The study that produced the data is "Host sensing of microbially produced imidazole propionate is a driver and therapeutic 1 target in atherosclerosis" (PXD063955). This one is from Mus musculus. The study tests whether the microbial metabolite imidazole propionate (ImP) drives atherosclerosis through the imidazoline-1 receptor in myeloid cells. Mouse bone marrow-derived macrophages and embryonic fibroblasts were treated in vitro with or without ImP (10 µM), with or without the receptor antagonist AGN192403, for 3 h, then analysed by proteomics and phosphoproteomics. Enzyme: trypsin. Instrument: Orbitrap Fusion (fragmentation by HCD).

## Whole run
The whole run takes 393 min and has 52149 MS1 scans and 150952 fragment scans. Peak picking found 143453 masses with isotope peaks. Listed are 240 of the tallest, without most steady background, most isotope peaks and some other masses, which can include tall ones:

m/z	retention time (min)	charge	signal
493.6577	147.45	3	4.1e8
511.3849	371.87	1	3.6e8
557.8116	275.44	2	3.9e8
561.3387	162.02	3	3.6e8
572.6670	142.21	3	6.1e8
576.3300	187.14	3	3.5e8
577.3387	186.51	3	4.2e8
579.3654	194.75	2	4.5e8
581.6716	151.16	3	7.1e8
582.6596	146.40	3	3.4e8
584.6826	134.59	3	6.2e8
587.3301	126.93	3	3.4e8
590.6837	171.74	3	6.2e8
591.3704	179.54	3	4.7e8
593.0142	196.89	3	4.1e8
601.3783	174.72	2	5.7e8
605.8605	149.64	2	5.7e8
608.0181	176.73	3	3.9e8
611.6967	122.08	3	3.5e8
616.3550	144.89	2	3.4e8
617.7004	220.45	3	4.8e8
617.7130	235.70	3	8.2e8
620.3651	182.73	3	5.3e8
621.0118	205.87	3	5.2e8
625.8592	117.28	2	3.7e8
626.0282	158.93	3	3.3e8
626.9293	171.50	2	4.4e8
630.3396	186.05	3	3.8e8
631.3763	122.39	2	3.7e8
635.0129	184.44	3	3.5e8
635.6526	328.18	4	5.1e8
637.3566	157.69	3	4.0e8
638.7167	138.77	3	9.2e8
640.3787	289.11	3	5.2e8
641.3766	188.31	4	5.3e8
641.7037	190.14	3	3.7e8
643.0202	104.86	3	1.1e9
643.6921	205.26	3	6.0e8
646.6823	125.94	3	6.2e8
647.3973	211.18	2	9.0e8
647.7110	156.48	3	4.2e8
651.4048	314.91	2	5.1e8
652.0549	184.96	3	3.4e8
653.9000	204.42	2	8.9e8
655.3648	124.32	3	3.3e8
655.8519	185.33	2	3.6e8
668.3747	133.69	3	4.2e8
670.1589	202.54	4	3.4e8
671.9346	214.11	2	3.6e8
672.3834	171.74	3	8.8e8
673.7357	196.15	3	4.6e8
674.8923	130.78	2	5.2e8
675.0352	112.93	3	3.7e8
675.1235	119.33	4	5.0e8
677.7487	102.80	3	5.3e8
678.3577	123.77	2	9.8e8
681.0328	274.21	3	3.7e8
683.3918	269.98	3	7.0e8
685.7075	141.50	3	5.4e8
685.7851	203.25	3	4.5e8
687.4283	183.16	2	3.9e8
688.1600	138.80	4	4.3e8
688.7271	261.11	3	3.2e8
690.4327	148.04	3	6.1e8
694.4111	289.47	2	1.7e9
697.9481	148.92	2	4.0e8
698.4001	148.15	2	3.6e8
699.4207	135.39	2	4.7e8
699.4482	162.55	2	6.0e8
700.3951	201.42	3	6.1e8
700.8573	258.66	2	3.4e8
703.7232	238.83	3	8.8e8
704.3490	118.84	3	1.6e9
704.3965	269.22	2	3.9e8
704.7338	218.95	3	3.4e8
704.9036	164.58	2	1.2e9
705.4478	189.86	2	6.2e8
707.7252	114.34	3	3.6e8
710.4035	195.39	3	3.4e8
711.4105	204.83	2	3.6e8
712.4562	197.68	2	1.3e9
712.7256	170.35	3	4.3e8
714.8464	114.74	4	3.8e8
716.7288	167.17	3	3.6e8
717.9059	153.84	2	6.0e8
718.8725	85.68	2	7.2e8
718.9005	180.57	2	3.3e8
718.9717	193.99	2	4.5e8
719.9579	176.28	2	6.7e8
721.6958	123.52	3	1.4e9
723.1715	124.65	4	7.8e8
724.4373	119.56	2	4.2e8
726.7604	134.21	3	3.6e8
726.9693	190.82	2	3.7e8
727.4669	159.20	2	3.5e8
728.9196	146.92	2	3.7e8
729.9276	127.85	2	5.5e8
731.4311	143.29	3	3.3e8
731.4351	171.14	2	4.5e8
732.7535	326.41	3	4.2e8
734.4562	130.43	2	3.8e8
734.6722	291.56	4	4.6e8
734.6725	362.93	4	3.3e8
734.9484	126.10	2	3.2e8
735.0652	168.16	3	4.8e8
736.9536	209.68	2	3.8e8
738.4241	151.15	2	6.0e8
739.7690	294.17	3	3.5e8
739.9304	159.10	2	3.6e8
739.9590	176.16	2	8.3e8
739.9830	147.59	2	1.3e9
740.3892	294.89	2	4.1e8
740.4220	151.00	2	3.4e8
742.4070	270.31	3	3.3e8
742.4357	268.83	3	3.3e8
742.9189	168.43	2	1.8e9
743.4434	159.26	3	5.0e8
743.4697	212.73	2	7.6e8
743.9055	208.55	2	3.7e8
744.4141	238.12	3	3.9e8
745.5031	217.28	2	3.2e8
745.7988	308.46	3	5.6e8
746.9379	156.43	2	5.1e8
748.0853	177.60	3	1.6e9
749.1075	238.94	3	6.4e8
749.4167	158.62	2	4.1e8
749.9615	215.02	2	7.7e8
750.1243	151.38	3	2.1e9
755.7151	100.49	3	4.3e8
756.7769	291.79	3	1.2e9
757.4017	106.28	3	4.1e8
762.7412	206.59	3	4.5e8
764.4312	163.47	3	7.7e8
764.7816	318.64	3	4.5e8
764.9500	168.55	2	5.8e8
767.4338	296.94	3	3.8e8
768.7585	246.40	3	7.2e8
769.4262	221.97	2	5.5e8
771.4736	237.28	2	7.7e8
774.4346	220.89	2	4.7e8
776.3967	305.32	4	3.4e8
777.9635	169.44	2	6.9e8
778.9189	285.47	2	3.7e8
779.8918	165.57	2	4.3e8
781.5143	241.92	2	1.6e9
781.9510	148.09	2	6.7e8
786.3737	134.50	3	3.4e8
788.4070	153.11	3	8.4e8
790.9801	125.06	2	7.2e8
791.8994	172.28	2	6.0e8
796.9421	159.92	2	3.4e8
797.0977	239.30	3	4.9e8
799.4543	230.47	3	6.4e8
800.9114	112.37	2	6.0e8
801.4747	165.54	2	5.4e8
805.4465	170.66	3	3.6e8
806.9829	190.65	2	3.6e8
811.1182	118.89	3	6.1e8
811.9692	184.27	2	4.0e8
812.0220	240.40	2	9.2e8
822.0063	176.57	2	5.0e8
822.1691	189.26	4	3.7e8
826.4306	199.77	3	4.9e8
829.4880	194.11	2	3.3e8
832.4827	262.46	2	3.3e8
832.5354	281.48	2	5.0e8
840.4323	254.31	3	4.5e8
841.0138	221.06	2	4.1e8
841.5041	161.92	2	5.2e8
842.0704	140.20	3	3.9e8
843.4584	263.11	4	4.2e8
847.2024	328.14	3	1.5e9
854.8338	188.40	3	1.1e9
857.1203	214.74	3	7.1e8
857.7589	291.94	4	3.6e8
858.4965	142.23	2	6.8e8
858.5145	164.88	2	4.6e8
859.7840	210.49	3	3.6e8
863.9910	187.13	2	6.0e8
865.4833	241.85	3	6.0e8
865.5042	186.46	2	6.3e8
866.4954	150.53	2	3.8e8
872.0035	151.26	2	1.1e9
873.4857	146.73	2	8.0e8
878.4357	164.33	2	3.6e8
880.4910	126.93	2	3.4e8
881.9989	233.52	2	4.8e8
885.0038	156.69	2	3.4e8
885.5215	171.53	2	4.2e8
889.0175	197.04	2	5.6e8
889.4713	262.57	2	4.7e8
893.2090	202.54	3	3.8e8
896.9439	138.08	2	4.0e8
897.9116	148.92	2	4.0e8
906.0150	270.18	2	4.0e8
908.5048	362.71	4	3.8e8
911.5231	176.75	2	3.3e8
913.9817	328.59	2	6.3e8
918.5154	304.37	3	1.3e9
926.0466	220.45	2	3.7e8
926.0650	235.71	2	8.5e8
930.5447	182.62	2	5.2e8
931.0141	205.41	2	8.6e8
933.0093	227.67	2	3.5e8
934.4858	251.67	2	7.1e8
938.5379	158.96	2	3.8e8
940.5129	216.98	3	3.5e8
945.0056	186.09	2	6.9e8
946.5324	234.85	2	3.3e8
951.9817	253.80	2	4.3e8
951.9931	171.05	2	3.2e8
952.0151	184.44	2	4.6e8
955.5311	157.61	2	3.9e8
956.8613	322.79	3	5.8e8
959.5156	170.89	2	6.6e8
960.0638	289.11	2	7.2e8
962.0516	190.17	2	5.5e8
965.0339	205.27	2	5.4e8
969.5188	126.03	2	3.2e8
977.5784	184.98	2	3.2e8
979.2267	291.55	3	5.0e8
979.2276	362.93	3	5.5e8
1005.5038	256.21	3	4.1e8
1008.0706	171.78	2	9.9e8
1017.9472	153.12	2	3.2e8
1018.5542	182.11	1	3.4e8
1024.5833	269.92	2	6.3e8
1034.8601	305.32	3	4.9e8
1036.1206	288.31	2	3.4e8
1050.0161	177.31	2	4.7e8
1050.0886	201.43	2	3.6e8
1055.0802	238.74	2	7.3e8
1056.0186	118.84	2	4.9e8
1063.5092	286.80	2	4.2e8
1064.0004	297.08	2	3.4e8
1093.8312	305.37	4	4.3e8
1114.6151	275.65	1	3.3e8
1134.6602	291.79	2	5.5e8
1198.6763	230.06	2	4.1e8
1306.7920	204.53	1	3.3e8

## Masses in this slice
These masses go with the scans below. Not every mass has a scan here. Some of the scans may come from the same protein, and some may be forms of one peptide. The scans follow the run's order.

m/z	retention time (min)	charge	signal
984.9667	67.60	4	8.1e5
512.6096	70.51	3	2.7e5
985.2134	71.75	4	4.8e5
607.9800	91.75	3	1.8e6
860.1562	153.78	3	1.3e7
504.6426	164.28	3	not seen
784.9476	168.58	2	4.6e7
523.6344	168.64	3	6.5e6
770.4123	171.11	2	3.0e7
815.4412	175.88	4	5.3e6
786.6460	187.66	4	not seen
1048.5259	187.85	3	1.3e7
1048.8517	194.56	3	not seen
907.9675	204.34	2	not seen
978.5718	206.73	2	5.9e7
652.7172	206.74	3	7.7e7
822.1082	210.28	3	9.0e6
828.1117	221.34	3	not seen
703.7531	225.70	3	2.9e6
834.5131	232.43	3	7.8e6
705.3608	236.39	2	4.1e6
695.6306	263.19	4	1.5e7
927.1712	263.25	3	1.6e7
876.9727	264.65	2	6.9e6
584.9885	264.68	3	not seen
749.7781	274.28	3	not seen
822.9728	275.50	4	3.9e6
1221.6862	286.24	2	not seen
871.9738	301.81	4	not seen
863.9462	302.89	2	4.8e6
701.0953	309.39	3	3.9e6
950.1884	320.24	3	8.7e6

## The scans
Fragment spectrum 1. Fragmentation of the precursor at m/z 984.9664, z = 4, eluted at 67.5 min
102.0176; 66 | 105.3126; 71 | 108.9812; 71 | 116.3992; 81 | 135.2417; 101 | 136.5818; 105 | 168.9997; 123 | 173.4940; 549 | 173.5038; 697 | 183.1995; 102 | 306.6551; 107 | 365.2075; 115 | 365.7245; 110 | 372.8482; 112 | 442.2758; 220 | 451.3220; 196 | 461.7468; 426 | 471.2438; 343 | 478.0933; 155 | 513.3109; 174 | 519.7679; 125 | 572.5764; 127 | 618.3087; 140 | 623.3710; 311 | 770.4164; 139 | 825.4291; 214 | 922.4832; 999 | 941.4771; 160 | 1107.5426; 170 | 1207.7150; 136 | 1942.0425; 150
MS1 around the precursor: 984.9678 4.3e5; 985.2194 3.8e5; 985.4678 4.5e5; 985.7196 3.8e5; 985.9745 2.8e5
Peak identities: b1 442.28 | y1 451.32 | y6 2+ 461.75 | b6 2+ 471.24 | b2 513.31 | b7 2+ 519.77 | b9-NH3 2+ 618.31 | y3 623.37 | b4 770.42 | y5 825.43 | y6 922.48 | b6 941.48 | y20 2+ 1107.54
Top candidate: (tmtpro)-HAEQNGPVDGQGDNPGSQAAEHGADTAVPSDGDK(tmtpro), 90%
From: Heat shock 70 kDa protein 4 (Hspa4, Q61316)

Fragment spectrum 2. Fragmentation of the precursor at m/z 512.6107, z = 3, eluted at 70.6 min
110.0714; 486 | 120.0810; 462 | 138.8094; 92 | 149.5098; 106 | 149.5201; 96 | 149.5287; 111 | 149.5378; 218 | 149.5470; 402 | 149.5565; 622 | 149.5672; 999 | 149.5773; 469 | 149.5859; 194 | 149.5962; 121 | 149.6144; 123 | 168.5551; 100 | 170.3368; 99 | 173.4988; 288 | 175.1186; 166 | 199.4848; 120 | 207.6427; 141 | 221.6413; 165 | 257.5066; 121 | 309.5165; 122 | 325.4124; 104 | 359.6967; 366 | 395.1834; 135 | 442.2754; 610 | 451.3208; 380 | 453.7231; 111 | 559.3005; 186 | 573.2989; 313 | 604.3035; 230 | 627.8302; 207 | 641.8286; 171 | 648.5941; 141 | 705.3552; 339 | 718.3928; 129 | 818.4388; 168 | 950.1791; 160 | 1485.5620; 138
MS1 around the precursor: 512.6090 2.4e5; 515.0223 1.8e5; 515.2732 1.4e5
Peak identities: immonium H 110.07 | immonium F 120.08 | y1 175.12 | b1 2+ 221.64 | b3 2+ 359.70 | b1 442.28 | y5 604.30 | y6 705.36 | b3 718.39 | y7 818.44
Top candidate: (tmtpro)-HFEITQETAR, 99%
From: GEM-interacting protein (Gmip, Q6PGG2)

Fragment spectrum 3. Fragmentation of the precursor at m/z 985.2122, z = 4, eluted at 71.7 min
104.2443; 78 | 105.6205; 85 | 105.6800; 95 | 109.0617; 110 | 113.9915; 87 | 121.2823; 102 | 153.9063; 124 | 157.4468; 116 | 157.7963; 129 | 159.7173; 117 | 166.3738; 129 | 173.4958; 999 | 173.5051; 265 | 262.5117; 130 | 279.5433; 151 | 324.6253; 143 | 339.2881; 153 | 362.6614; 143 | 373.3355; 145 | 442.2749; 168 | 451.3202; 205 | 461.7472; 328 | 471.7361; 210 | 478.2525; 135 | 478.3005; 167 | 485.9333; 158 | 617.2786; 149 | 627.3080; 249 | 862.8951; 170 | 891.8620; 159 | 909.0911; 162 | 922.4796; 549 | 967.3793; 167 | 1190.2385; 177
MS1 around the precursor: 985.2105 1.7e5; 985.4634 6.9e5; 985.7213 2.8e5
Against scan 1, the neutral mass is about 0.98 Da heavier. Shared peaks include scan 1's b1, y1, y6 and y6 2+. Moved by the same mass, divided by the ion's charge: that scan's b6 2+ to 471.74.
Peak identities: b1 442.27 | y1 451.32 | y6 2+ 461.75 | b6 2+ 471.74 | b9 2+ 627.31 | b14 2+ 862.90 | y6 922.48
Top candidate: (tmtpro)-HAEQN(deam)GPVDGQGDNPGSQAAEHGADTAVPSDGDK(tmtpro), 55%; else (tmtpro)-HAEQ(deam)NGPVDGQGDNPGSQAAEHGADTAVPSDGDK(tmtpro), 5%; else another sequence or form, 40%
Same sequence; the site is what is uncertain.
From: Heat shock 70 kDa protein 4 (Hspa4, Q61316), if the peptide is right

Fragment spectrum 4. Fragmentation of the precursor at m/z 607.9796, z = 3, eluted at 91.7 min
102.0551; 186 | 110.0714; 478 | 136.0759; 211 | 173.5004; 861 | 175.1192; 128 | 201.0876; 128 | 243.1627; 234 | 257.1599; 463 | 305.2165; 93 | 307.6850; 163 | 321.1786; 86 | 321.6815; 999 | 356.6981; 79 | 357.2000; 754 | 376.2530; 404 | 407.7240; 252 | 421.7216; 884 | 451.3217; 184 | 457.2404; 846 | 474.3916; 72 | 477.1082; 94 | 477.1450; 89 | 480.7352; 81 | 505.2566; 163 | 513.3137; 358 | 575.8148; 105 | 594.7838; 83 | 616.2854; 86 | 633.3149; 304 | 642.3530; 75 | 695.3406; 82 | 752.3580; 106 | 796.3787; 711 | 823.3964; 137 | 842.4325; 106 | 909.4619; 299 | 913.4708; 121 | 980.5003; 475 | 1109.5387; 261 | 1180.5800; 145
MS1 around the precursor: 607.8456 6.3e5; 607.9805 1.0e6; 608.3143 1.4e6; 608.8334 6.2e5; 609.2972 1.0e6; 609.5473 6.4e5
Peak identities: immonium E 102.06 | immonium H 110.07 | immonium Y 136.08 | y1 175.12 | internal-EA 201.09 | b2 2+ 257.16 | tag ion 305.22 | b3 2+ 321.68 | b4 2+ 357.20 | b1 376.25 | b5 2+ 421.72 | b6 2+ 457.24 | y4 505.26 | b2 513.31 | y5-NH3 616.29 | y5 633.31 | b3 642.35 | y6 796.38 | b5 842.43 | y7 909.46 | b6 913.47 | y8 980.50 | y9 1109.54 | y10 1180.58
Top candidate: (tmtpro)-AHEAEALYQAC(cam)VR, 99%
From: GEM-interacting protein (Gmip, Q6PGG2)

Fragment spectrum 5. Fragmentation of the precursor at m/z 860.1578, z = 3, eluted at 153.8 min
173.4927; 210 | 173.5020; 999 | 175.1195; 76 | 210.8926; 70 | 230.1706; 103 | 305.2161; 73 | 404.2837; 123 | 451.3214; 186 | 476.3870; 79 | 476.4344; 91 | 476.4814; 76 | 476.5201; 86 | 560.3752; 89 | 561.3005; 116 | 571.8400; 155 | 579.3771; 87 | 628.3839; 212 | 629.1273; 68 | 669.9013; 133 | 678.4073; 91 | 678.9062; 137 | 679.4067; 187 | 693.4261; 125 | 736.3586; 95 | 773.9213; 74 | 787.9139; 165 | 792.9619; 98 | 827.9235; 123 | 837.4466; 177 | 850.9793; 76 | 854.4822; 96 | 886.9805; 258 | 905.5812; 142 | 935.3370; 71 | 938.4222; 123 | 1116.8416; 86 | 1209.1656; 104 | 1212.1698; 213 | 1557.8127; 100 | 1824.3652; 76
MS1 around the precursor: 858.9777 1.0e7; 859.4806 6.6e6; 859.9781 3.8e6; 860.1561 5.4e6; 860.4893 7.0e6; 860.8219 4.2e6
Peak identities: tag ion 305.22 | b1 404.28 | y1 451.32 | y2 579.38 | y3 693.43 | b4 736.36 | b9 2+ 787.91 | b10 2+ 837.45 | parent-NH3 3+ 854.48 | b11 2+ 886.98 | y5 905.58 | b6 938.42
Top candidate: (tmtpro)-VC(cam)GDSDK(tmtpro)GFVVINQK(tmtpro), 99%
From: T-complex protein 1 subunit zeta (Cct6a, P80317)

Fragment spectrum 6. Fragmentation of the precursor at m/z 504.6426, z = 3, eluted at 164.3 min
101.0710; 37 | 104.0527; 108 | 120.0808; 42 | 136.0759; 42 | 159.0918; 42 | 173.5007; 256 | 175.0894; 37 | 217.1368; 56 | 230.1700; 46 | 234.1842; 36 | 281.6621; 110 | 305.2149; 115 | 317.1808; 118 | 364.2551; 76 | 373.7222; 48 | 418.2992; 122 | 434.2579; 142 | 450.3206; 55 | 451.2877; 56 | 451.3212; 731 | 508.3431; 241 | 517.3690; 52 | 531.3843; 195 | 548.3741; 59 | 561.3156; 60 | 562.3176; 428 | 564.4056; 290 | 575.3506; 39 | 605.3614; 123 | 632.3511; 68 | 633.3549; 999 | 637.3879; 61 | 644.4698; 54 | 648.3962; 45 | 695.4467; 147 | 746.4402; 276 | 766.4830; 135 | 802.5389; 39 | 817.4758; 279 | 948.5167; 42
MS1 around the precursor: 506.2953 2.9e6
Peak identities: immonium Q 101.07 | immonium M 104.05 | tag ion 305.21 | b1 434.26 | y1 451.32 | b2 562.32 | y2 564.41 | a3 605.36 | b3 633.35 | y3 695.45 | b4 746.44 | y4 766.48 | b5 817.48 | b6 948.52
Top candidate: (tmtpro)-EQAIAMLK(tmtpro), 99%
From: Tensin-3 (Tns3, Q5SSZ5)

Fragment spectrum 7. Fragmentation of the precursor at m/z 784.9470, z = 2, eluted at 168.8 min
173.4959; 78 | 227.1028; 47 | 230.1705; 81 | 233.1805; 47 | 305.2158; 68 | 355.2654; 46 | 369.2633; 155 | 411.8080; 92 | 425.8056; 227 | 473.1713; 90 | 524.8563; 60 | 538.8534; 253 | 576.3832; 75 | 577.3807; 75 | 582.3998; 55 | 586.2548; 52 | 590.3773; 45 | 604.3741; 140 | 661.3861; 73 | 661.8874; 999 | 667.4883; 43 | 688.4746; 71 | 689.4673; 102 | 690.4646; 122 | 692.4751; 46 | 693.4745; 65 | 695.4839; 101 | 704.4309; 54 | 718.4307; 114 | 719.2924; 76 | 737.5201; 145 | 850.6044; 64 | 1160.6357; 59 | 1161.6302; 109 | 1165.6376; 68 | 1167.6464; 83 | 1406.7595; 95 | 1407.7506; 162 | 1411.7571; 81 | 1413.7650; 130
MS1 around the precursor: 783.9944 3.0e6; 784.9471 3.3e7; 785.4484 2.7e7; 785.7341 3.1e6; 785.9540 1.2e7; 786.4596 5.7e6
Peak identities: tag ion 305.22 | internal-PEMD 473.17 | b4 2+ 538.85 | internal-PEMDI 586.25 | b5 2+ 604.37 | b6 2+ 661.89 | b7 2+ 718.43 | y6 719.29 | b1 737.52 | b2 850.60
Top candidate: (tmtpro)-K(tmtpro)LPEMDID, 99%
From: Heat shock 70 kDa protein 4 (Hspa4, Q61316)

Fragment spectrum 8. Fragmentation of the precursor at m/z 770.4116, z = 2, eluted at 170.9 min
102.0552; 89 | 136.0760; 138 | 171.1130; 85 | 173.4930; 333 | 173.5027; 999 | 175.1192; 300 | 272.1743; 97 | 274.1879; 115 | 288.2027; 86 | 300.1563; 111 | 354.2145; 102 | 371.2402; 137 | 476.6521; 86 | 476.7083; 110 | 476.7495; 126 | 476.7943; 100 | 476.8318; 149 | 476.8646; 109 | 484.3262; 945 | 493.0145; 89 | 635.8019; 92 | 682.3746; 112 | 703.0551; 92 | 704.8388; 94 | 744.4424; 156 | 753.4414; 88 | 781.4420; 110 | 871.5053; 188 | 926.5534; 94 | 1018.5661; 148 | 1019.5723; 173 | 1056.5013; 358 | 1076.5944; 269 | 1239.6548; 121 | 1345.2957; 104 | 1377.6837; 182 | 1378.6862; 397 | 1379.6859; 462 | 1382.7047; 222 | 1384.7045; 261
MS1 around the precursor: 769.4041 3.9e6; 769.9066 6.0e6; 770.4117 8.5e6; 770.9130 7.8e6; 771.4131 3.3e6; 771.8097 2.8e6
Peak identities: immonium E 102.06 | y1 175.12 | y2 274.19 | y3-NH3 354.21 | y3 371.24 | y4 484.33 | b3 682.37 | b4 781.44 | b6 1056.50
Top candidate: (tmtpro)-TFEVC(cam)DLPVR, 99%
From: Coatomer subunit beta' (Copb2, O55029)

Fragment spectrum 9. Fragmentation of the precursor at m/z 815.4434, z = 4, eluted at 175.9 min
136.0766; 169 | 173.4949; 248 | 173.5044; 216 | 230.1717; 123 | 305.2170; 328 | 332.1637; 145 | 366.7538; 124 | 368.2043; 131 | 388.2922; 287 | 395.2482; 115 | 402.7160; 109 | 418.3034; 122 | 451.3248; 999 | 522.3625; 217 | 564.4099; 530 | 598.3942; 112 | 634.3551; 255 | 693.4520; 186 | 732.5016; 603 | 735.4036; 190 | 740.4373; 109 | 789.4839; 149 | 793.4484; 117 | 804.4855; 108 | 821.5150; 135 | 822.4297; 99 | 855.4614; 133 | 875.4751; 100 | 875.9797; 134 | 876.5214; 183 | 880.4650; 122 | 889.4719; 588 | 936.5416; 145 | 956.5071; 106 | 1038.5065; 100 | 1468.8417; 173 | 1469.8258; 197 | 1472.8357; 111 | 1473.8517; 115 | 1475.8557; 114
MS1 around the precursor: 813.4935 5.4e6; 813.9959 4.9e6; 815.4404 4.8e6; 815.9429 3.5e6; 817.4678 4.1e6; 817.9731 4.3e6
Peak identities: immonium Y 136.08 | tag ion 305.22 | internal-PSF 332.16 | y1 451.32 | y2 564.41 | b4 634.36 | y3 693.45 | b5 735.40 | internal-GSYK(tmtpro) 740.44 | y4-NH3 804.49 | y4 821.52 | b6 822.43 | b12-H2O 2+ 880.47 | b12 2+ 889.47 | y5 936.54 | b8 1038.51
Top candidate: (tmtpro)-GTGNTSTDGSYK(tmtpro)PSFLTDQELK(tmtpro), 90%
From: Aryl hydrocarbon receptor nuclear translocator (Arnt, P53762)

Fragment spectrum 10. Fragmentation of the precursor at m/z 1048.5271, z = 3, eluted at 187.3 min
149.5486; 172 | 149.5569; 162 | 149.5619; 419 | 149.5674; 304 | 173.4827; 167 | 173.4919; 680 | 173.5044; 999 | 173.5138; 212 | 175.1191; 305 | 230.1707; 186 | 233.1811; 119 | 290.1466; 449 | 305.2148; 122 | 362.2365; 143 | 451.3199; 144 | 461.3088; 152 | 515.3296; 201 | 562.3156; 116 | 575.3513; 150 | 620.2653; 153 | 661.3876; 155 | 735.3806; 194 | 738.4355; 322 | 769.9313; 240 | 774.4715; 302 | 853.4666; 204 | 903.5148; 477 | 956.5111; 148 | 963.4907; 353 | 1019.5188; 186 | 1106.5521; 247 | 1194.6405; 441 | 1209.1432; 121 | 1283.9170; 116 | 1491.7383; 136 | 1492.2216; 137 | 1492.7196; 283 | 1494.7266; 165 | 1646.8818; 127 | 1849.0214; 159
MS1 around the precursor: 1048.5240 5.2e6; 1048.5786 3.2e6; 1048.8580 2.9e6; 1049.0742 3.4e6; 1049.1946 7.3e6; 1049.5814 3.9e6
Peak identities: y1 175.12 | y2 290.15 | tag ion 305.21 | b1 362.24 | b2 461.31 | b3 575.35 | y6 620.27 | b4 735.38 | y11 2+ 769.93 | b6 963.49 | b13 2+ 1019.52 | y10 1106.55
Top candidate: (tmtpro)-GVNC(cam)IDYYSGGDK(tmtpro)PYLISGADDR, 90%
From: Coatomer subunit beta' (Copb2, O55029)

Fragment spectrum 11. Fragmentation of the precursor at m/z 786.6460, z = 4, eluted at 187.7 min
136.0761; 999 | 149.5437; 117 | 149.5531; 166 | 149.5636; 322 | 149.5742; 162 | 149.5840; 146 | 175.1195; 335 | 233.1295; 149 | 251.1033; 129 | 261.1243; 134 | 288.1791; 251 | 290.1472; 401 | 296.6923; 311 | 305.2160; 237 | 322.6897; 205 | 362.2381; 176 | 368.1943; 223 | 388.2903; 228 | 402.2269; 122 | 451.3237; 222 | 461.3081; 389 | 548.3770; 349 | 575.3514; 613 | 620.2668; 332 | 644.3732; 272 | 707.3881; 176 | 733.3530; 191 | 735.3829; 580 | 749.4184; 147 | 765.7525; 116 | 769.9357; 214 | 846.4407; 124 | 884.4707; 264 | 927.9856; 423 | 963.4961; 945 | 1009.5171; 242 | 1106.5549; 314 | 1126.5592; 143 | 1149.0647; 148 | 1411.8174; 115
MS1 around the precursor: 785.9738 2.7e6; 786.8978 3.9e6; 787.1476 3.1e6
The same neutral mass as scan 10, in a different charge state and at about the same time. The peaks in common include that scan's b3, b4, b6, y1, y2, y6, y10 and y11 2+.
Peak identities: immonium Y 136.08 | y1 175.12 | internal-PY-CO 233.13 | internal-YS 251.10 | internal-PY 261.12 | y2 290.15 | tag ion 305.22 | b1 362.24 | b2 461.31 | b3 575.35 | y6 620.27 | a4 707.39 | y7 733.35 | b4 735.38 | y11 2+ 769.94 | y8 846.44 | y14 2+ 884.47 | y15 2+ 927.99 | b6 963.50 | y16 2+ 1009.52 | y10 1106.55 | b7 1126.56
Top candidate: (tmtpro)-GVNC(cam)IDYYSGGDK(tmtpro)PYLISGADDR, 99%
From: Coatomer subunit beta' (Copb2, O55029)

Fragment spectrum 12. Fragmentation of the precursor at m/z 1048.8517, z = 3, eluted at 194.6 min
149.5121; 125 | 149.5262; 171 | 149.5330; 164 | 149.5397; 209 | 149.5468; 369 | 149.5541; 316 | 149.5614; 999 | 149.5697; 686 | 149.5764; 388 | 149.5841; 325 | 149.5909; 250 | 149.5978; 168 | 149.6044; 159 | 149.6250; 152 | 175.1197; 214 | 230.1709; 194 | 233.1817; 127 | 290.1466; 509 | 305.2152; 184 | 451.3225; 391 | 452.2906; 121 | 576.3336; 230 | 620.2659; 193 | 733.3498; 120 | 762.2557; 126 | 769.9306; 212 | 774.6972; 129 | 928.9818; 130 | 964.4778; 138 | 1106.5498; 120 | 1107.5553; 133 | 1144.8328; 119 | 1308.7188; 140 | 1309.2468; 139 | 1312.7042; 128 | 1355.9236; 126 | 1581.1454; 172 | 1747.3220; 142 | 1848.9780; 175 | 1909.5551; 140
Compared with scan 10, this peptide measures about 0.97 Da heavier. Shared peaks include scan 10's y1, y2, y6, y10 and y11 2+. Moved by the same mass: scan 10's b3 to 576.33, b6 to 964.48.
Peak identities: y1 175.12 | y2 290.15 | tag ion 305.22 | b3 576.33 | y6 620.27 | y7 733.35 | y11 2+ 769.93 | b6 964.48 | y10 1106.55 | y10 isotope 1107.56
Top candidate: (tmtpro)-GVN(deam)C(cam)IDYYSGGDK(tmtpro)PYLISGADDR, 85%; else another sequence or form, 15%
From: Coatomer subunit beta' (Copb2, O55029)

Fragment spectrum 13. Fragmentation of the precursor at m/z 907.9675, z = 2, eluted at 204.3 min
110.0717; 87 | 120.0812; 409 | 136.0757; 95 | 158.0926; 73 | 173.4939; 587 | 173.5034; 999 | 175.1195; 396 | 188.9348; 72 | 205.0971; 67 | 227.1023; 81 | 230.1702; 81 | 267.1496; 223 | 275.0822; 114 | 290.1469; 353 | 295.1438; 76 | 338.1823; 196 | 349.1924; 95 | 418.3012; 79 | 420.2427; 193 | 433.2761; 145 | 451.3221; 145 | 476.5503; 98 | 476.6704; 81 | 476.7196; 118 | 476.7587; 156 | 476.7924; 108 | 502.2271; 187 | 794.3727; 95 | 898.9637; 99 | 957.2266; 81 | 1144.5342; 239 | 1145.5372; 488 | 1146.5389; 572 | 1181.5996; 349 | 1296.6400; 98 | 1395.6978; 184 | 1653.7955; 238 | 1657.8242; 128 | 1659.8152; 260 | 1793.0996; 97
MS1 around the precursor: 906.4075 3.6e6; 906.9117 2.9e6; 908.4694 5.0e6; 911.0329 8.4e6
Peak identities: immonium F 120.08 | y1-NH3 158.09 | y1 175.12 | b1 420.24 | b4 794.37 | parent-H2O 2+ 898.96 | y10 1181.60 | y11 1296.64 | y12 1395.70
Top candidate: (tmtpro)-DVDC(cam)VLTTGEVFR, 85%; else another sequence or form, 15%
From: Cytosolic iron-sulfur assembly component 3 (Ciao3, Q7TMW6)

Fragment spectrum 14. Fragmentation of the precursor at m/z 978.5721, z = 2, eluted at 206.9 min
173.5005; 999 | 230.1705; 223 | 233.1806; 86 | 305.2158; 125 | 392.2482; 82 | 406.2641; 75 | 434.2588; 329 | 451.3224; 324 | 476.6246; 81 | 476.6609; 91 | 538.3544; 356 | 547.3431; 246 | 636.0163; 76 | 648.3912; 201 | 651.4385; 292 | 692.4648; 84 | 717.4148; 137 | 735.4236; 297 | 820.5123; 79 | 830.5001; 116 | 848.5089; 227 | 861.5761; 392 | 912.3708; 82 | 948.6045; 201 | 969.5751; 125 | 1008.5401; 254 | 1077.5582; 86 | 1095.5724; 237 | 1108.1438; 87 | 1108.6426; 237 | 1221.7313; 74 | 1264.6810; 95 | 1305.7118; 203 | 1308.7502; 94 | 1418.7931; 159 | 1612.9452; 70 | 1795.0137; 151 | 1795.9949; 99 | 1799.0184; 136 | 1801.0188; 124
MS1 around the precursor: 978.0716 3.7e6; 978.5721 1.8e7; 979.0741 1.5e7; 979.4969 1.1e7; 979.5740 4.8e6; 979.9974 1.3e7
Peak identities: tag ion 305.22 | a1 406.26 | b1 434.26 | y1 451.32 | y2 538.35 | b2 547.34 | b3 648.39 | y3 651.44 | b4-H2O 717.41 | b4 735.42 | a5 820.51 | b5-H2O 830.50 | b5 848.51 | y5 861.58 | y6 948.60 | parent-H2O 2+ 969.58 | b6 1008.54 | b7-H2O 1077.56 | b7 1095.57 | y7 1108.64 | y8 1221.73 | b9 1305.71 | y9 1308.75 | b10 1418.79
Top candidate: (tmtpro)-ELTSIC(cam)SPIISK(tmtpro), 99%
From: Heat shock 70 kDa protein 4 (Hspa4, Q61316)

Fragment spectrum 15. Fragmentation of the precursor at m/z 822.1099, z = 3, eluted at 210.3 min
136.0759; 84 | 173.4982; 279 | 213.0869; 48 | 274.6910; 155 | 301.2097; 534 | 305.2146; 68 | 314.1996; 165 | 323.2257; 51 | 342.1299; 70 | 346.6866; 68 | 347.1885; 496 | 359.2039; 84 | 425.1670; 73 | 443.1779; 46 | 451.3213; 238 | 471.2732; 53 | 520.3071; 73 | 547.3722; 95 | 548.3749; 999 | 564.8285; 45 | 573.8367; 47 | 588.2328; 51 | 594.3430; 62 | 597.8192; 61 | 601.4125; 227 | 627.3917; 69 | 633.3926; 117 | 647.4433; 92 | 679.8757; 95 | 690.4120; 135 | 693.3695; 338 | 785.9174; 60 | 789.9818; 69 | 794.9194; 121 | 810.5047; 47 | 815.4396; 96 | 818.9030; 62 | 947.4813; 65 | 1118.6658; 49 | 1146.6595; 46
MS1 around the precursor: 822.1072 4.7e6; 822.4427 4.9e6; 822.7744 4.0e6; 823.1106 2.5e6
Peak identities: tag ion 305.21 | y3 359.20 | b2 520.31 | b3 633.39 | b4 690.41 | y8 815.44
Top candidate: (tmtpro)-SQLGPTANLSLEMGTGQLPSR selected as M+3, 70%; else another sequence or form, 30%
From: Aryl hydrocarbon receptor nuclear translocator (Arnt, P53762), if the peptide is right

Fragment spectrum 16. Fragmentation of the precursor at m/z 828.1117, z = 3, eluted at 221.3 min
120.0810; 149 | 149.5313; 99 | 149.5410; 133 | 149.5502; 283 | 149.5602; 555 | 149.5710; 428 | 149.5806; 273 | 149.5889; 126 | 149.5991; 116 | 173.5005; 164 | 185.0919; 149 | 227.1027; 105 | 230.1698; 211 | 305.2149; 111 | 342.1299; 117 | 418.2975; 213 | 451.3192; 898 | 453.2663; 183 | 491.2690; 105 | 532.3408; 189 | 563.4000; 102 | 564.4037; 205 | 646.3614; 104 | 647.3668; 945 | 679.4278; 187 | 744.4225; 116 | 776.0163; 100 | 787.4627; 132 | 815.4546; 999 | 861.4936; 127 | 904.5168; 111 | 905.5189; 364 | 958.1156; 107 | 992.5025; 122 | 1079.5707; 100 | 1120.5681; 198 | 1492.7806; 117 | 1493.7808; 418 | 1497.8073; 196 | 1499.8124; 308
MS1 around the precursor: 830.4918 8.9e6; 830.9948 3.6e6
Peak identities: immonium F 120.08 | internal-PS 185.09 | internal-PE 227.10 | tag ion 305.21 | internal-PED 342.13 | y1 451.32 | y5 2+ 453.27 | b3 532.34 | y2 564.40 | b4 647.37 | y3 679.43 | b5 744.42 | a6 787.46 | b6 815.45 | y5 905.52
Top candidate: (tmtpro)-AGVDPAPSLGSFSSPEDIK(tmtpro), 90%
From: Tensin-3 (Tns3, Q5SSZ5)

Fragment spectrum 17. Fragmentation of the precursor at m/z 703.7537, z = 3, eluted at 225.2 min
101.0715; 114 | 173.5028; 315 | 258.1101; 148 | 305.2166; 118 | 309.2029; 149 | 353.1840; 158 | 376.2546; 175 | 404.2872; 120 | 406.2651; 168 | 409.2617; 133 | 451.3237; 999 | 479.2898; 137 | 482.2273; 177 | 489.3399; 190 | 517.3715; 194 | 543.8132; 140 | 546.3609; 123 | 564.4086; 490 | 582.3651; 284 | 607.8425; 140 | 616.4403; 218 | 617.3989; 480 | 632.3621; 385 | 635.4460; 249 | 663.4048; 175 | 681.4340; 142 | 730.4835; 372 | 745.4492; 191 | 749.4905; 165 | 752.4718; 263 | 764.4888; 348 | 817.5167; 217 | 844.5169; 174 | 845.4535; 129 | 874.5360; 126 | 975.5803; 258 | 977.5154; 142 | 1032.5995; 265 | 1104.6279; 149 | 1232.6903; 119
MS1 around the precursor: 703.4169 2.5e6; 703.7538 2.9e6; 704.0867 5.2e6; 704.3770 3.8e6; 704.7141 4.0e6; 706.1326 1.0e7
Peak identities: immonium Q 101.07 | internal-EQ 258.11 | tag ion 305.22 | b1 376.25 | y1 451.32 | b2 489.34 | y2 564.41 | b3 617.40 | y3 635.45 | b4 730.48 | y4 764.49 | b5 817.52 | b6 874.54 | b7 975.58 | b8 1104.63 | b9 1232.69
Top candidate: (tmtpro)-AIQLSGTEQLEALK(tmtpro), 99%
From: COP9 signalosome complex subunit 4 (Cops4, O88544)

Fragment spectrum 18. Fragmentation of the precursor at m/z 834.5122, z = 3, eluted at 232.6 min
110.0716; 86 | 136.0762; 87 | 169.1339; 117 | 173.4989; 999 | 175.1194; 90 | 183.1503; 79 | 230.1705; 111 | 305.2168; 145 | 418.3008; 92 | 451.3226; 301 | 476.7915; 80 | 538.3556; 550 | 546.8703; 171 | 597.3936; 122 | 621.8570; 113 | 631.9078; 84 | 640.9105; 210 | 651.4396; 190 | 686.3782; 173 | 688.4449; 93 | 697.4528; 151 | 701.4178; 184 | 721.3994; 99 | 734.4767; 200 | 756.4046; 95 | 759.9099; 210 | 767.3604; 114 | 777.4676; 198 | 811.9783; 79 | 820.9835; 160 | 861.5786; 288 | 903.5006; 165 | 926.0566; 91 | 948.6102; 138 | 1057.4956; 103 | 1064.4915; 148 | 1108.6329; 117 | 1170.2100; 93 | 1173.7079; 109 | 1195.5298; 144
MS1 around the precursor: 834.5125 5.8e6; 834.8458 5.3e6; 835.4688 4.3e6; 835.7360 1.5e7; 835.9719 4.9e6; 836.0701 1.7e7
Relative to scan 14, the neutral mass is about 545.39 Da heavier. Shared peaks include that scan's y1, y2, y3, y5, y6 and y7.
Peak identities: tag ion 305.22 | b1 418.30 | y1 451.32 | y2 538.36 | b4 2+ 546.87 | b5 2+ 597.39 | b6-H2O 2+ 631.91 | b6 2+ 640.91 | y3 651.44 | b7-H2O 2+ 688.44 | b7 2+ 697.45 | b8 2+ 777.47 | b9-H2O 2+ 811.98 | b9 2+ 820.98 | y5 861.58 | b11 2+ 926.06 | y6 948.61 | y7 1108.63
Top candidate: (tmtpro)-IK(tmtpro)ELTSIC(cam)SPIISK(tmtpro), 99%
From: Heat shock 70 kDa protein 4 (Hspa4, Q61316)

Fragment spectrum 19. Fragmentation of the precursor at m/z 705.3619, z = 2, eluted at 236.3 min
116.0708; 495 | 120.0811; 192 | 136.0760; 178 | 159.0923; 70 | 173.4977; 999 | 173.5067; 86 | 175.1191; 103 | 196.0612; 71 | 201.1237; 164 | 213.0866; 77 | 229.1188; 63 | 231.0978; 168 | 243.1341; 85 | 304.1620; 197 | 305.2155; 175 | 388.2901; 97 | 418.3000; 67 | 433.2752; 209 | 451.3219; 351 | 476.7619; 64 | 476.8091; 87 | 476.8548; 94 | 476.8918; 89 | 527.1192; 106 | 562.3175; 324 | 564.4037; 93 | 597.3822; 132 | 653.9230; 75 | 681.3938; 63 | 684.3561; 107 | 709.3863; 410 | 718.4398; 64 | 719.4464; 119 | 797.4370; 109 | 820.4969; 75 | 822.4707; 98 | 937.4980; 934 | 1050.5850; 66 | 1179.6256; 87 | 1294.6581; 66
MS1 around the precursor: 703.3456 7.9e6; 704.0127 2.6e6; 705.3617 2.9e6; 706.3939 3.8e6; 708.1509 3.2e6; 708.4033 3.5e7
Peak identities: y1 116.07 | immonium F 120.08 | internal-LD-CO 201.12 | y2-H2O 213.09 | internal-LD 229.12 | y2 231.10 | internal-IE 243.13 | tag ion 305.22 | b1 433.28 | b2 562.32 | a3 681.39 | b3 709.39 | b4 822.47 | b5 937.50 | b6 1050.59 | b7 1179.63 | b8 1294.66
Top candidate: (tmtpro)-QEFLDIEDP, 99%
From: Metalloproteinase inhibitor 2 (Timp2, P25785)

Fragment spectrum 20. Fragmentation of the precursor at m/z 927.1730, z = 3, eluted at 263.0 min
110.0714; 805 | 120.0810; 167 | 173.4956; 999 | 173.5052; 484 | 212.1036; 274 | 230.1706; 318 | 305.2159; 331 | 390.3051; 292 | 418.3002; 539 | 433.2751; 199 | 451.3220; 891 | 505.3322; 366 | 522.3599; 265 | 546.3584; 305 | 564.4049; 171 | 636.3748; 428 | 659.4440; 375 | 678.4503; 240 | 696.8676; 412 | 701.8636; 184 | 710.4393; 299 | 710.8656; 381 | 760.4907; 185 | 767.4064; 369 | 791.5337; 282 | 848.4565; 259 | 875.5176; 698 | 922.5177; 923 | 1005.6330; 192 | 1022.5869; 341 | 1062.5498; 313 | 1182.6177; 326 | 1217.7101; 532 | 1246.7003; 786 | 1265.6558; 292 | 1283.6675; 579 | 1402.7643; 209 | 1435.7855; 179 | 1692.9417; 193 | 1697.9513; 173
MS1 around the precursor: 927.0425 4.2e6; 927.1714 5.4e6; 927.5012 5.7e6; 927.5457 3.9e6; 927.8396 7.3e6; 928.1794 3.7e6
Peak identities: immonium H 110.07 | immonium F 120.08 | internal-PN 212.10 | tag ion 305.22 | b1 433.28 | y1 451.32 | y2-NH3 505.33 | y2 522.36 | b2 546.36 | b3 659.44 | b9-H2O 2+ 701.86 | y4 710.44 | b9 2+ 710.87 | b4 760.49 | b10 2+ 767.41 | b5 875.52 | y6 922.52 | b6 1022.59 | b7 1182.62 | y9 1246.70 | b8-H2O 1265.66 | b8 1283.67
Top candidate: (tmtpro)-QLLTDFC(cam)THLPNLPDSTAK(tmtpro), 99%
From: COP9 signalosome complex subunit 4 (Cops4, O88544)

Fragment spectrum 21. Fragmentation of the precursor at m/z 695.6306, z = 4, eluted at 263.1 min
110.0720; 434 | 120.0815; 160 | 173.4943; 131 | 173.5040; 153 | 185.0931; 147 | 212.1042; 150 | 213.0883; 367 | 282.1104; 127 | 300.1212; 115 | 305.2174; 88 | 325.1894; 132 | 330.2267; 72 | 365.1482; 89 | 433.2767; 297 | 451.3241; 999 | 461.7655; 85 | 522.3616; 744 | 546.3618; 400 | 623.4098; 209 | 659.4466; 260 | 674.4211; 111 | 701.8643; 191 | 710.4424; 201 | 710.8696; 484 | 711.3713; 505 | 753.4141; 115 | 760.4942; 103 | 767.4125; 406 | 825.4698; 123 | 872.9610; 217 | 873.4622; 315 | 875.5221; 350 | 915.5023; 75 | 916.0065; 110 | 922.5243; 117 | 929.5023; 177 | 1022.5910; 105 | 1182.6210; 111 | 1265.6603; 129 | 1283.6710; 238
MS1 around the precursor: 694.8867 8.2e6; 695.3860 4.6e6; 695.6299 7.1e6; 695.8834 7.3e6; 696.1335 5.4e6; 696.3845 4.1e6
The same neutral mass as scan 20, in a different charge state and at about the same time. The peaks in common include scan 20's b7, b8, b9 2+, b10 2+, y1, y2, y4 and y6.
Peak identities: immonium H 110.07 | immonium F 120.08 | internal-PD-CO 185.09 | internal-PN 212.10 | internal-PD 213.09 | internal-PDS-H2O 282.11 | internal-PDS 300.12 | tag ion 305.22 | internal-LPN 325.19 | b1 433.28 | y1 451.32 | y6 2+ 461.77 | y2 522.36 | b2 546.36 | y3 623.41 | b3 659.45 | b9-H2O 2+ 701.86 | y4 710.44 | b9 2+ 710.87 | b9 2+ isotope 711.37 | b4 760.49 | b10 2+ 767.41 | y5 825.47 | b12 2+ 872.96 | b12 2+ isotope 873.46 | b5 875.52 | y6 922.52 | b13 2+ 929.50 | b6 1022.59 | b7 1182.62 | b8-H2O 1265.66 | b8 1283.67
Top candidate: (tmtpro)-QLLTDFC(cam)THLPNLPDSTAK(tmtpro), 99%
From: COP9 signalosome complex subunit 4 (Cops4, O88544)

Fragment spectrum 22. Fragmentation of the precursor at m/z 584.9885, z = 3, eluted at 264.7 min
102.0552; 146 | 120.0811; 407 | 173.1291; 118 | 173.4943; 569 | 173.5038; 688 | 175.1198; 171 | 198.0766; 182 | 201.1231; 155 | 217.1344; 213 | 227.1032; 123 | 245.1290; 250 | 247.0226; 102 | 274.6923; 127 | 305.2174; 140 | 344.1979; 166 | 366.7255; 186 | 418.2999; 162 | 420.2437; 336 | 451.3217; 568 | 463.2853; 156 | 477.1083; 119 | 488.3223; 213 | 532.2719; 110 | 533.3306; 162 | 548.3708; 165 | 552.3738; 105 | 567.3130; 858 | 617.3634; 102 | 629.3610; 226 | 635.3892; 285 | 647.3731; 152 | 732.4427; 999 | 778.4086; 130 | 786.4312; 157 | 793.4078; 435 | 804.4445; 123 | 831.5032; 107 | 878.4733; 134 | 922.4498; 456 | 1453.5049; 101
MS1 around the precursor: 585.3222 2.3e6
Peak identities: immonium E 102.06 | immonium F 120.08 | y1 175.12 | internal-FP-CO 217.13 | internal-PE 227.10 | internal-FP 245.13 | tag ion 305.22 | internal-VPF 344.20 | y6 2+ 366.73 | b1 420.24 | y4 488.32 | b2 567.31 | y5 635.39 | y6 732.44 | b4 793.41 | y7 831.50 | b5 922.45
Top candidate: (tmtpro)-DFPEEVPFVITR, 99%
From: GEM-interacting protein (Gmip, Q6PGG2)

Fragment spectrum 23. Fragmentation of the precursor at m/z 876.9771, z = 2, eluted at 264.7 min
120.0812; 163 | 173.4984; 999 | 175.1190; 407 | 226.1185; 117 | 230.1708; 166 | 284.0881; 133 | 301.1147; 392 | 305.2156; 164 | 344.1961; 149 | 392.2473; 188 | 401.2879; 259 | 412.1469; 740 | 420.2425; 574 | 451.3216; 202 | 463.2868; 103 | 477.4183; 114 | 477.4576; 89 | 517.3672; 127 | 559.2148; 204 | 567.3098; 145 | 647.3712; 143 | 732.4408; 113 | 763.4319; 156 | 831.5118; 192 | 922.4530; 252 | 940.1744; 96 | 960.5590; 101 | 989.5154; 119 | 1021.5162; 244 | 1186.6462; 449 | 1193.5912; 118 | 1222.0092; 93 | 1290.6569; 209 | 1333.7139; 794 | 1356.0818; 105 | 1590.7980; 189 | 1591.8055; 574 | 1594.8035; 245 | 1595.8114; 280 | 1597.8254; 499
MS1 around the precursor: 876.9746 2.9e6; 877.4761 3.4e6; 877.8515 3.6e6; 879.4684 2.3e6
The same neutral mass as scan 22, at another charge and at about the same time. The peaks in common include scan 22's b1, b2, b5, y1, y6 and y7.
Peak identities: immonium F 120.08 | y1 175.12 | tag ion 305.22 | internal-VPF 344.20 | a1 392.25 | b1 420.24 | b2 567.31 | y6 732.44 | y7 831.51 | b5 922.45 | y8 960.56 | b6 1021.52 | y10 1186.65 | y11 1333.71
Top candidate: (tmtpro)-DFPEEVPFVITR, 99%
From: GEM-interacting protein (Gmip, Q6PGG2)

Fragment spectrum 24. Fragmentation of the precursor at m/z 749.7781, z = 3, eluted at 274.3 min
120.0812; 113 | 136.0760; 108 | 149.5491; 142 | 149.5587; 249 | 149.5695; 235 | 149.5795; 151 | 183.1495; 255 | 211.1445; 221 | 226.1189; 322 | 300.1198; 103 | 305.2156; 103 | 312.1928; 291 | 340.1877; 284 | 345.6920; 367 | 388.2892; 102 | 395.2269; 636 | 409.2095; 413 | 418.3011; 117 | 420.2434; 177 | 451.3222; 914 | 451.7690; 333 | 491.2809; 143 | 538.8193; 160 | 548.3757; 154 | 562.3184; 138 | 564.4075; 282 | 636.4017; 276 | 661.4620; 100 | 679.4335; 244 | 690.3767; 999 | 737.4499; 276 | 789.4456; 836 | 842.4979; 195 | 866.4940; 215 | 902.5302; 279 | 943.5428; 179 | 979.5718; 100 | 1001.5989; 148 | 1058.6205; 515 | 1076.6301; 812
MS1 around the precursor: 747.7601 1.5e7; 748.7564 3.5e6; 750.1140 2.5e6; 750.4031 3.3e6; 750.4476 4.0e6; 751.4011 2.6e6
Peak identities: internal-IP-CO 183.15 | internal-IP 211.14 | tag ion 305.22 | internal-PLE 340.19 | y1 451.32 | y7 2+ 538.82 | y3 636.40 | b4 690.38 | y4 737.45 | b5 789.45 | y5 866.49 | b6 902.53 | y6 979.57 | b7 1001.60 | b8 1058.62 | y7 1076.63
Top candidate: (tmtpro)-NAAEVLVGIPLETGQK(tmtpro), 99%
From: COP9 signalosome complex subunit 4 (Cops4, O88544) (or a close relative)

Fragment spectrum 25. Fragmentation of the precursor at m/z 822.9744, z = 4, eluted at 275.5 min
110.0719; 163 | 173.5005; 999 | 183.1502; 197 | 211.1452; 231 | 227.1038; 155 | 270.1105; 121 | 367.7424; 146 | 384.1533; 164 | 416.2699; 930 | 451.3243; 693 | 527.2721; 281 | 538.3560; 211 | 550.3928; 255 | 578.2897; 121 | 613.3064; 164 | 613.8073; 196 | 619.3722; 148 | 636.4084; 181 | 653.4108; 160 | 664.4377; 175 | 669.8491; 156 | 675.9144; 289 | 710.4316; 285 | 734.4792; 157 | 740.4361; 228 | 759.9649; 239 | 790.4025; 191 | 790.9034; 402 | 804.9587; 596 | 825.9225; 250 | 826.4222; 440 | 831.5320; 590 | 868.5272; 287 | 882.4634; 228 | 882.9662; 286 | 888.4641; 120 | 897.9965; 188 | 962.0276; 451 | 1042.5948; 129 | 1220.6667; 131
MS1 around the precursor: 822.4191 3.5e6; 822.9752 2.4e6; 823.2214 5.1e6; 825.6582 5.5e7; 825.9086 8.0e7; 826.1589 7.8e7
Peak identities: internal-PL-CO 183.15 | internal-PL 211.15 | internal-PE 227.10 | y4 2+ 367.74 | y5 2+ 416.27 | y1 451.32 | y2 538.36 | b5 2+ 619.37 | b6 2+ 675.91 | y4 734.48 | b7 2+ 740.44 | b8 2+ 804.96 | y5 831.53 | b9 2+ 898.00 | b10 2+ 962.03 | b15-H2O 2+ 1220.67
Top candidate: (tmtpro)-EK(tmtpro)EELIEEWQPEPLVPPVSK(tmtpro), 99%
From: Serine palmitoyltransferase 1 (Sptlc1, O35704)

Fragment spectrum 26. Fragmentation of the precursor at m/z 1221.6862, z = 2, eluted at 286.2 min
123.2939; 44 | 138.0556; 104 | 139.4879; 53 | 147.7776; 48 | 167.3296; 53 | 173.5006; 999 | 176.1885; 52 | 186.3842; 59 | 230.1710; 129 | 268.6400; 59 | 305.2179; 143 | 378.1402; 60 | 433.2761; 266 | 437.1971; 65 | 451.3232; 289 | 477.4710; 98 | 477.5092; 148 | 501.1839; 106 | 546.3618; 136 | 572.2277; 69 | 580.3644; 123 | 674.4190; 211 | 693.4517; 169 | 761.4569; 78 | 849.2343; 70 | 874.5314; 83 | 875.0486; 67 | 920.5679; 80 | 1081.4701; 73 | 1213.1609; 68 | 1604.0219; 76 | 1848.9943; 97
Peak identities: tag ion 305.22 | b1 433.28 | y1 451.32 | b2 546.36 | y2 580.36 | b3 674.42 | y3 693.45 | b4 761.46 | b5 874.53 | y5 920.57
Top candidate: (tmtpro)-QIQSLC(cam)FQVNNLLEK(tmtpro), 99%
From: COP9 signalosome complex subunit 4 (Cops4, O88544)

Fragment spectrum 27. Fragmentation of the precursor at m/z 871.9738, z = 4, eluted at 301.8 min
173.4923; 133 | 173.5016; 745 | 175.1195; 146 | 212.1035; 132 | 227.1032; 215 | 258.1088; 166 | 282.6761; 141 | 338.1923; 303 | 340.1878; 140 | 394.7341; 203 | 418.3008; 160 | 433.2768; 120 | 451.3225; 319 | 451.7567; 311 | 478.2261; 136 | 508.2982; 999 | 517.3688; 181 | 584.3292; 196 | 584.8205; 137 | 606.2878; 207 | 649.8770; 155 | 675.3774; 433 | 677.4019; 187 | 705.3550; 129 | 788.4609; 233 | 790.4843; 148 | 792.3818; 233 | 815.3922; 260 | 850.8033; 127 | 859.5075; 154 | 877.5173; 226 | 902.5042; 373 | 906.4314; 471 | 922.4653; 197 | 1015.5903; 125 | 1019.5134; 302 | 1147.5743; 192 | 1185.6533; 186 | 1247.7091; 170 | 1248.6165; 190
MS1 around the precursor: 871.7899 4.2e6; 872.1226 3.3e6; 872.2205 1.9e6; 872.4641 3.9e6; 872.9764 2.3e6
Peak identities: y1 175.12 | b1 433.28 | y4 478.23 | y5 606.29 | b3 675.38 | y6 705.36 | b4 788.46 | y7 792.38 | b5 902.50 | y8 906.43 | b6 1015.59 | y9 1019.51 | y10 1147.57 | b8-H2O 1185.65 | y11 1248.62
Top candidate: (tmtpro)-QNQLNLSTLLVNPEGPTLTQLNSVQSSER, 90%

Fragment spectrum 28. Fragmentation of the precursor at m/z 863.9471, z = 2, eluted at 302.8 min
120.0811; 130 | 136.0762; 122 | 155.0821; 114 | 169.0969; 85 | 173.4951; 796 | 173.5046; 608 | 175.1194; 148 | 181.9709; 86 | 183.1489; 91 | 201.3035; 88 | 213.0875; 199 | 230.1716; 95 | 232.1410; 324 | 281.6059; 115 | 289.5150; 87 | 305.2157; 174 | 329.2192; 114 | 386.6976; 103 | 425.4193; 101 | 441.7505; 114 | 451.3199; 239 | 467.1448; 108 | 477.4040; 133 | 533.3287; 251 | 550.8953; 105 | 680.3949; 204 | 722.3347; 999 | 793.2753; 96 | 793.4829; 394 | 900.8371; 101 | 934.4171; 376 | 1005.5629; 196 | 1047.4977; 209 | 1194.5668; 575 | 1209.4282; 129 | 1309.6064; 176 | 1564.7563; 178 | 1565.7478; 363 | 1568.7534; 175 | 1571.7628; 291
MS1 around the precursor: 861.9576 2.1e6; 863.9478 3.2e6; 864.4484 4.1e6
Peak identities: immonium F 120.08 | y1 175.12 | internal-PD 213.09 | y2 232.14 | tag ion 305.22 | b2 533.33 | b3 680.39 | y6 722.33 | b4 793.48 | y8 934.42 | b6 1005.56 | y9 1047.50 | y10 1194.57 | y11 1309.61
Top candidate: (tmtpro)-LDFLPDMMVEGR, 99%
From: CUGBP, Elav-like family member 2 (Celf2, A0AAA9WVX7)

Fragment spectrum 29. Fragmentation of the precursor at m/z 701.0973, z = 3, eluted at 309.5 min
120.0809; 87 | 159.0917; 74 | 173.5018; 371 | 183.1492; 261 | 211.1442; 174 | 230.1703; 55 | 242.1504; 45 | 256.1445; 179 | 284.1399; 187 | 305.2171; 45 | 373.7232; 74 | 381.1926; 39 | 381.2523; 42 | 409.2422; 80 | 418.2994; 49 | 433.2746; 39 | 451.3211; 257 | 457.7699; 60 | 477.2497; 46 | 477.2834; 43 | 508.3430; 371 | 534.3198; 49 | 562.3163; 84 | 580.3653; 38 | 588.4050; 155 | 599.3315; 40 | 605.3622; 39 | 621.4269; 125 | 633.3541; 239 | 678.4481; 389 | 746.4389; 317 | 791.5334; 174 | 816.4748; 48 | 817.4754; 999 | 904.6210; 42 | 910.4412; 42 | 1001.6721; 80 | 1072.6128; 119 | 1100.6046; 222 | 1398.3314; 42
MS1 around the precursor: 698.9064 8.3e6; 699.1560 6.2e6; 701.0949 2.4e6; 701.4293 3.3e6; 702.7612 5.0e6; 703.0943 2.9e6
Peak identities: immonium W 159.09 | internal-PI-CO 183.15 | internal-PI 211.14 | internal-PW-CO 256.14 | internal-PW 284.14 | tag ion 305.22 | internal-PWP 381.19 | internal-PIIG 381.25 | b1 433.27 | y1 451.32 | y2 508.34 | a2 534.32 | b2 562.32 | a3 605.36 | y3 621.43 | b3 633.35 | y4 678.45 | b4 746.44 | y5 791.53 | b5 817.48 | y6 904.62 | y7 1001.67 | a7 1072.61 | b7 1100.60
Top candidate: (tmtpro)-QEALAPWPIIGLGK(tmtpro), 99%
From: Transmembrane protein 245 (Tmem245, B1AZA5)

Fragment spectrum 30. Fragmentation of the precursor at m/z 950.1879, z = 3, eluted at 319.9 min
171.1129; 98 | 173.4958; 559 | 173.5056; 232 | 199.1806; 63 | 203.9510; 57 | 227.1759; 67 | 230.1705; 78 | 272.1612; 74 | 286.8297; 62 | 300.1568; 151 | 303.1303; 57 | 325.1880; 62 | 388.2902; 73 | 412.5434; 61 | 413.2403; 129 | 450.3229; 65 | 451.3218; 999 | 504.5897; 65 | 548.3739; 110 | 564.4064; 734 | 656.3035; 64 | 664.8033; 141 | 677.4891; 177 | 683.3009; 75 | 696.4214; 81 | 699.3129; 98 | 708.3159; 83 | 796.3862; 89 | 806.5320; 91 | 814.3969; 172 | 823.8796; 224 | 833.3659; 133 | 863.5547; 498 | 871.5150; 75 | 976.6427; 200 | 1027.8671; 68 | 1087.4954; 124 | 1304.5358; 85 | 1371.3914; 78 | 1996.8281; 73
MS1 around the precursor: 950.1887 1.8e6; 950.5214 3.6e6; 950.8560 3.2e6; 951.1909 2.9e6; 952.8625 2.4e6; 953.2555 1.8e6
Peak identities: b2 171.11 | internal-LI-CO 199.18 | internal-LI 227.18 | b3 272.16 | internal-IGE 300.16 | internal-TSN 303.13 | b4-H2O 325.19 | internal-IIGE 413.24 | y1 451.32 | y2 564.41 | y3 677.49 | b7-H2O 683.30 | b8-H2O 796.39 | y4 806.53 | b8 814.40 | y5 863.55 | y6 976.64 | b11 1087.50
Top candidate: VATAQDDITGDGTTSNVLIIGELLK(tmtpro), 90%
From: T-complex protein 1 subunit zeta (Cct6a, P80317)

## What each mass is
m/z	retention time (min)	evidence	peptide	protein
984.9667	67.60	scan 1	(tmtpro)-HAEQNGPVDGQGDNPGSQAAEHGADTAVPSDGDK(tmtpro)	Hspa4
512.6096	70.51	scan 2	(tmtpro)-HFEITQETAR	Gmip
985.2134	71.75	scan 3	(tmtpro)-HAEQN(deam)GPVDGQGDNPGSQAAEHGADTAVPSDGDK(tmtpro) (uncertain)	Hspa4, if the peptide is right
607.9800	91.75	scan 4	(tmtpro)-AHEAEALYQAC(cam)VR	Gmip
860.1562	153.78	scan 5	(tmtpro)-VC(cam)GDSDK(tmtpro)GFVVINQK(tmtpro)	Cct6a
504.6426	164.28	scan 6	(tmtpro)-EQAIAMLK(tmtpro)	Tns3
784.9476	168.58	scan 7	(tmtpro)-K(tmtpro)LPEMDID	Hspa4
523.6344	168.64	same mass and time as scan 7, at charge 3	(tmtpro)-K(tmtpro)LPEMDID	Hspa4
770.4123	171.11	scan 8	(tmtpro)-TFEVC(cam)DLPVR	Copb2
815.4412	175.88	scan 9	(tmtpro)-GTGNTSTDGSYK(tmtpro)PSFLTDQELK(tmtpro)	Arnt
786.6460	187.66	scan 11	(tmtpro)-GVNC(cam)IDYYSGGDK(tmtpro)PYLISGADDR	Copb2
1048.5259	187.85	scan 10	(tmtpro)-GVNC(cam)IDYYSGGDK(tmtpro)PYLISGADDR	Copb2
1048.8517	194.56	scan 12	(tmtpro)-GVN(deam)C(cam)IDYYSGGDK(tmtpro)PYLISGADDR	Copb2
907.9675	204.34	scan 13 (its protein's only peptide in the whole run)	(tmtpro)-DVDC(cam)VLTTGEVFR	Ciao3 (rests on one peptide)
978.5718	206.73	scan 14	(tmtpro)-ELTSIC(cam)SPIISK(tmtpro)	Hspa4
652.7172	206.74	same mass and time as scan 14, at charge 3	(tmtpro)-ELTSIC(cam)SPIISK(tmtpro)	Hspa4
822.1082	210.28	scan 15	(tmtpro)-SQLGPTANLSLEMGTGQLPSR selected as M+3 (uncertain)	Arnt, if the peptide is right
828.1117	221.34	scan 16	(tmtpro)-AGVDPAPSLGSFSSPEDIK(tmtpro)	Tns3
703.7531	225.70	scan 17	(tmtpro)-AIQLSGTEQLEALK(tmtpro)	Cops4
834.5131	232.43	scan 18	(tmtpro)-IK(tmtpro)ELTSIC(cam)SPIISK(tmtpro)	Hspa4
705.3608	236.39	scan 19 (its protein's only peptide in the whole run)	(tmtpro)-QEFLDIEDP	Timp2 (rests on one peptide)
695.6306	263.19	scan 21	(tmtpro)-QLLTDFC(cam)THLPNLPDSTAK(tmtpro)	Cops4
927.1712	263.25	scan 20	(tmtpro)-QLLTDFC(cam)THLPNLPDSTAK(tmtpro)	Cops4
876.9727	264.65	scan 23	(tmtpro)-DFPEEVPFVITR	Gmip
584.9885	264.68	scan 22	(tmtpro)-DFPEEVPFVITR	Gmip
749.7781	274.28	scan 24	(tmtpro)-NAAEVLVGIPLETGQK(tmtpro)	Cops4 (or a close relative)
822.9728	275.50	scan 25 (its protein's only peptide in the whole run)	(tmtpro)-EK(tmtpro)EELIEEWQPEPLVPPVSK(tmtpro)	Sptlc1 (rests on one peptide)
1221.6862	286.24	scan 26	(tmtpro)-QIQSLC(cam)FQVNNLLEK(tmtpro)	Cops4
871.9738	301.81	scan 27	(tmtpro)-QNQLNLSTLLVNPEGPTLTQLNSVQSSER	-
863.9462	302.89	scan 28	(tmtpro)-LDFLPDMMVEGR	Celf2
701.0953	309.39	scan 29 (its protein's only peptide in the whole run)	(tmtpro)-QEALAPWPIIGLGK(tmtpro)	Tmem245 (rests on one peptide)
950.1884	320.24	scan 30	VATAQDDITGDGTTSNVLIIGELLK(tmtpro)	Cct6a

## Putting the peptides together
- Scans 1, 7, 14 and 18: 4 peptides of Heat shock 70 kDa protein 4 (Hspa4, Q61316). These scans cover residues 773-786 and 800-841 of its 841 residues. Scan 3 may belong here too.
- Scans 2, 4, 22 and 23: 3 peptides of GEM-interacting protein (Gmip, Q6PGG2). These scans cover residues 268-280, 558-569 and 934-943 of its 971 residues.
- Scans 5 and 30: 2 peptides of T-complex protein 1 subunit zeta (Cct6a, P80317). These scans cover residues 80-104 and 281-295 of its 531 residues.
- Scans 6 and 16: 2 peptides of Tensin-3 (Tns3, Q5SSZ5). These scans cover residues 791-809 and 1175-1182 of its 1440 residues.
- Scans 8, 10, 11 and 12: 2 peptides of Coatomer subunit beta' (Copb2, O55029). These scans cover residues 52-61 and 187-209 of its 905 residues.
- Scans 17, 20, 21, 24 and 26: 4 peptides of COP9 signalosome complex subunit 4 (Cops4, O88544). These scans cover residues 33-46, 64-82, 122-137 and 373-387 of its 406 residues. 1 of the peptides could also come from a close relative.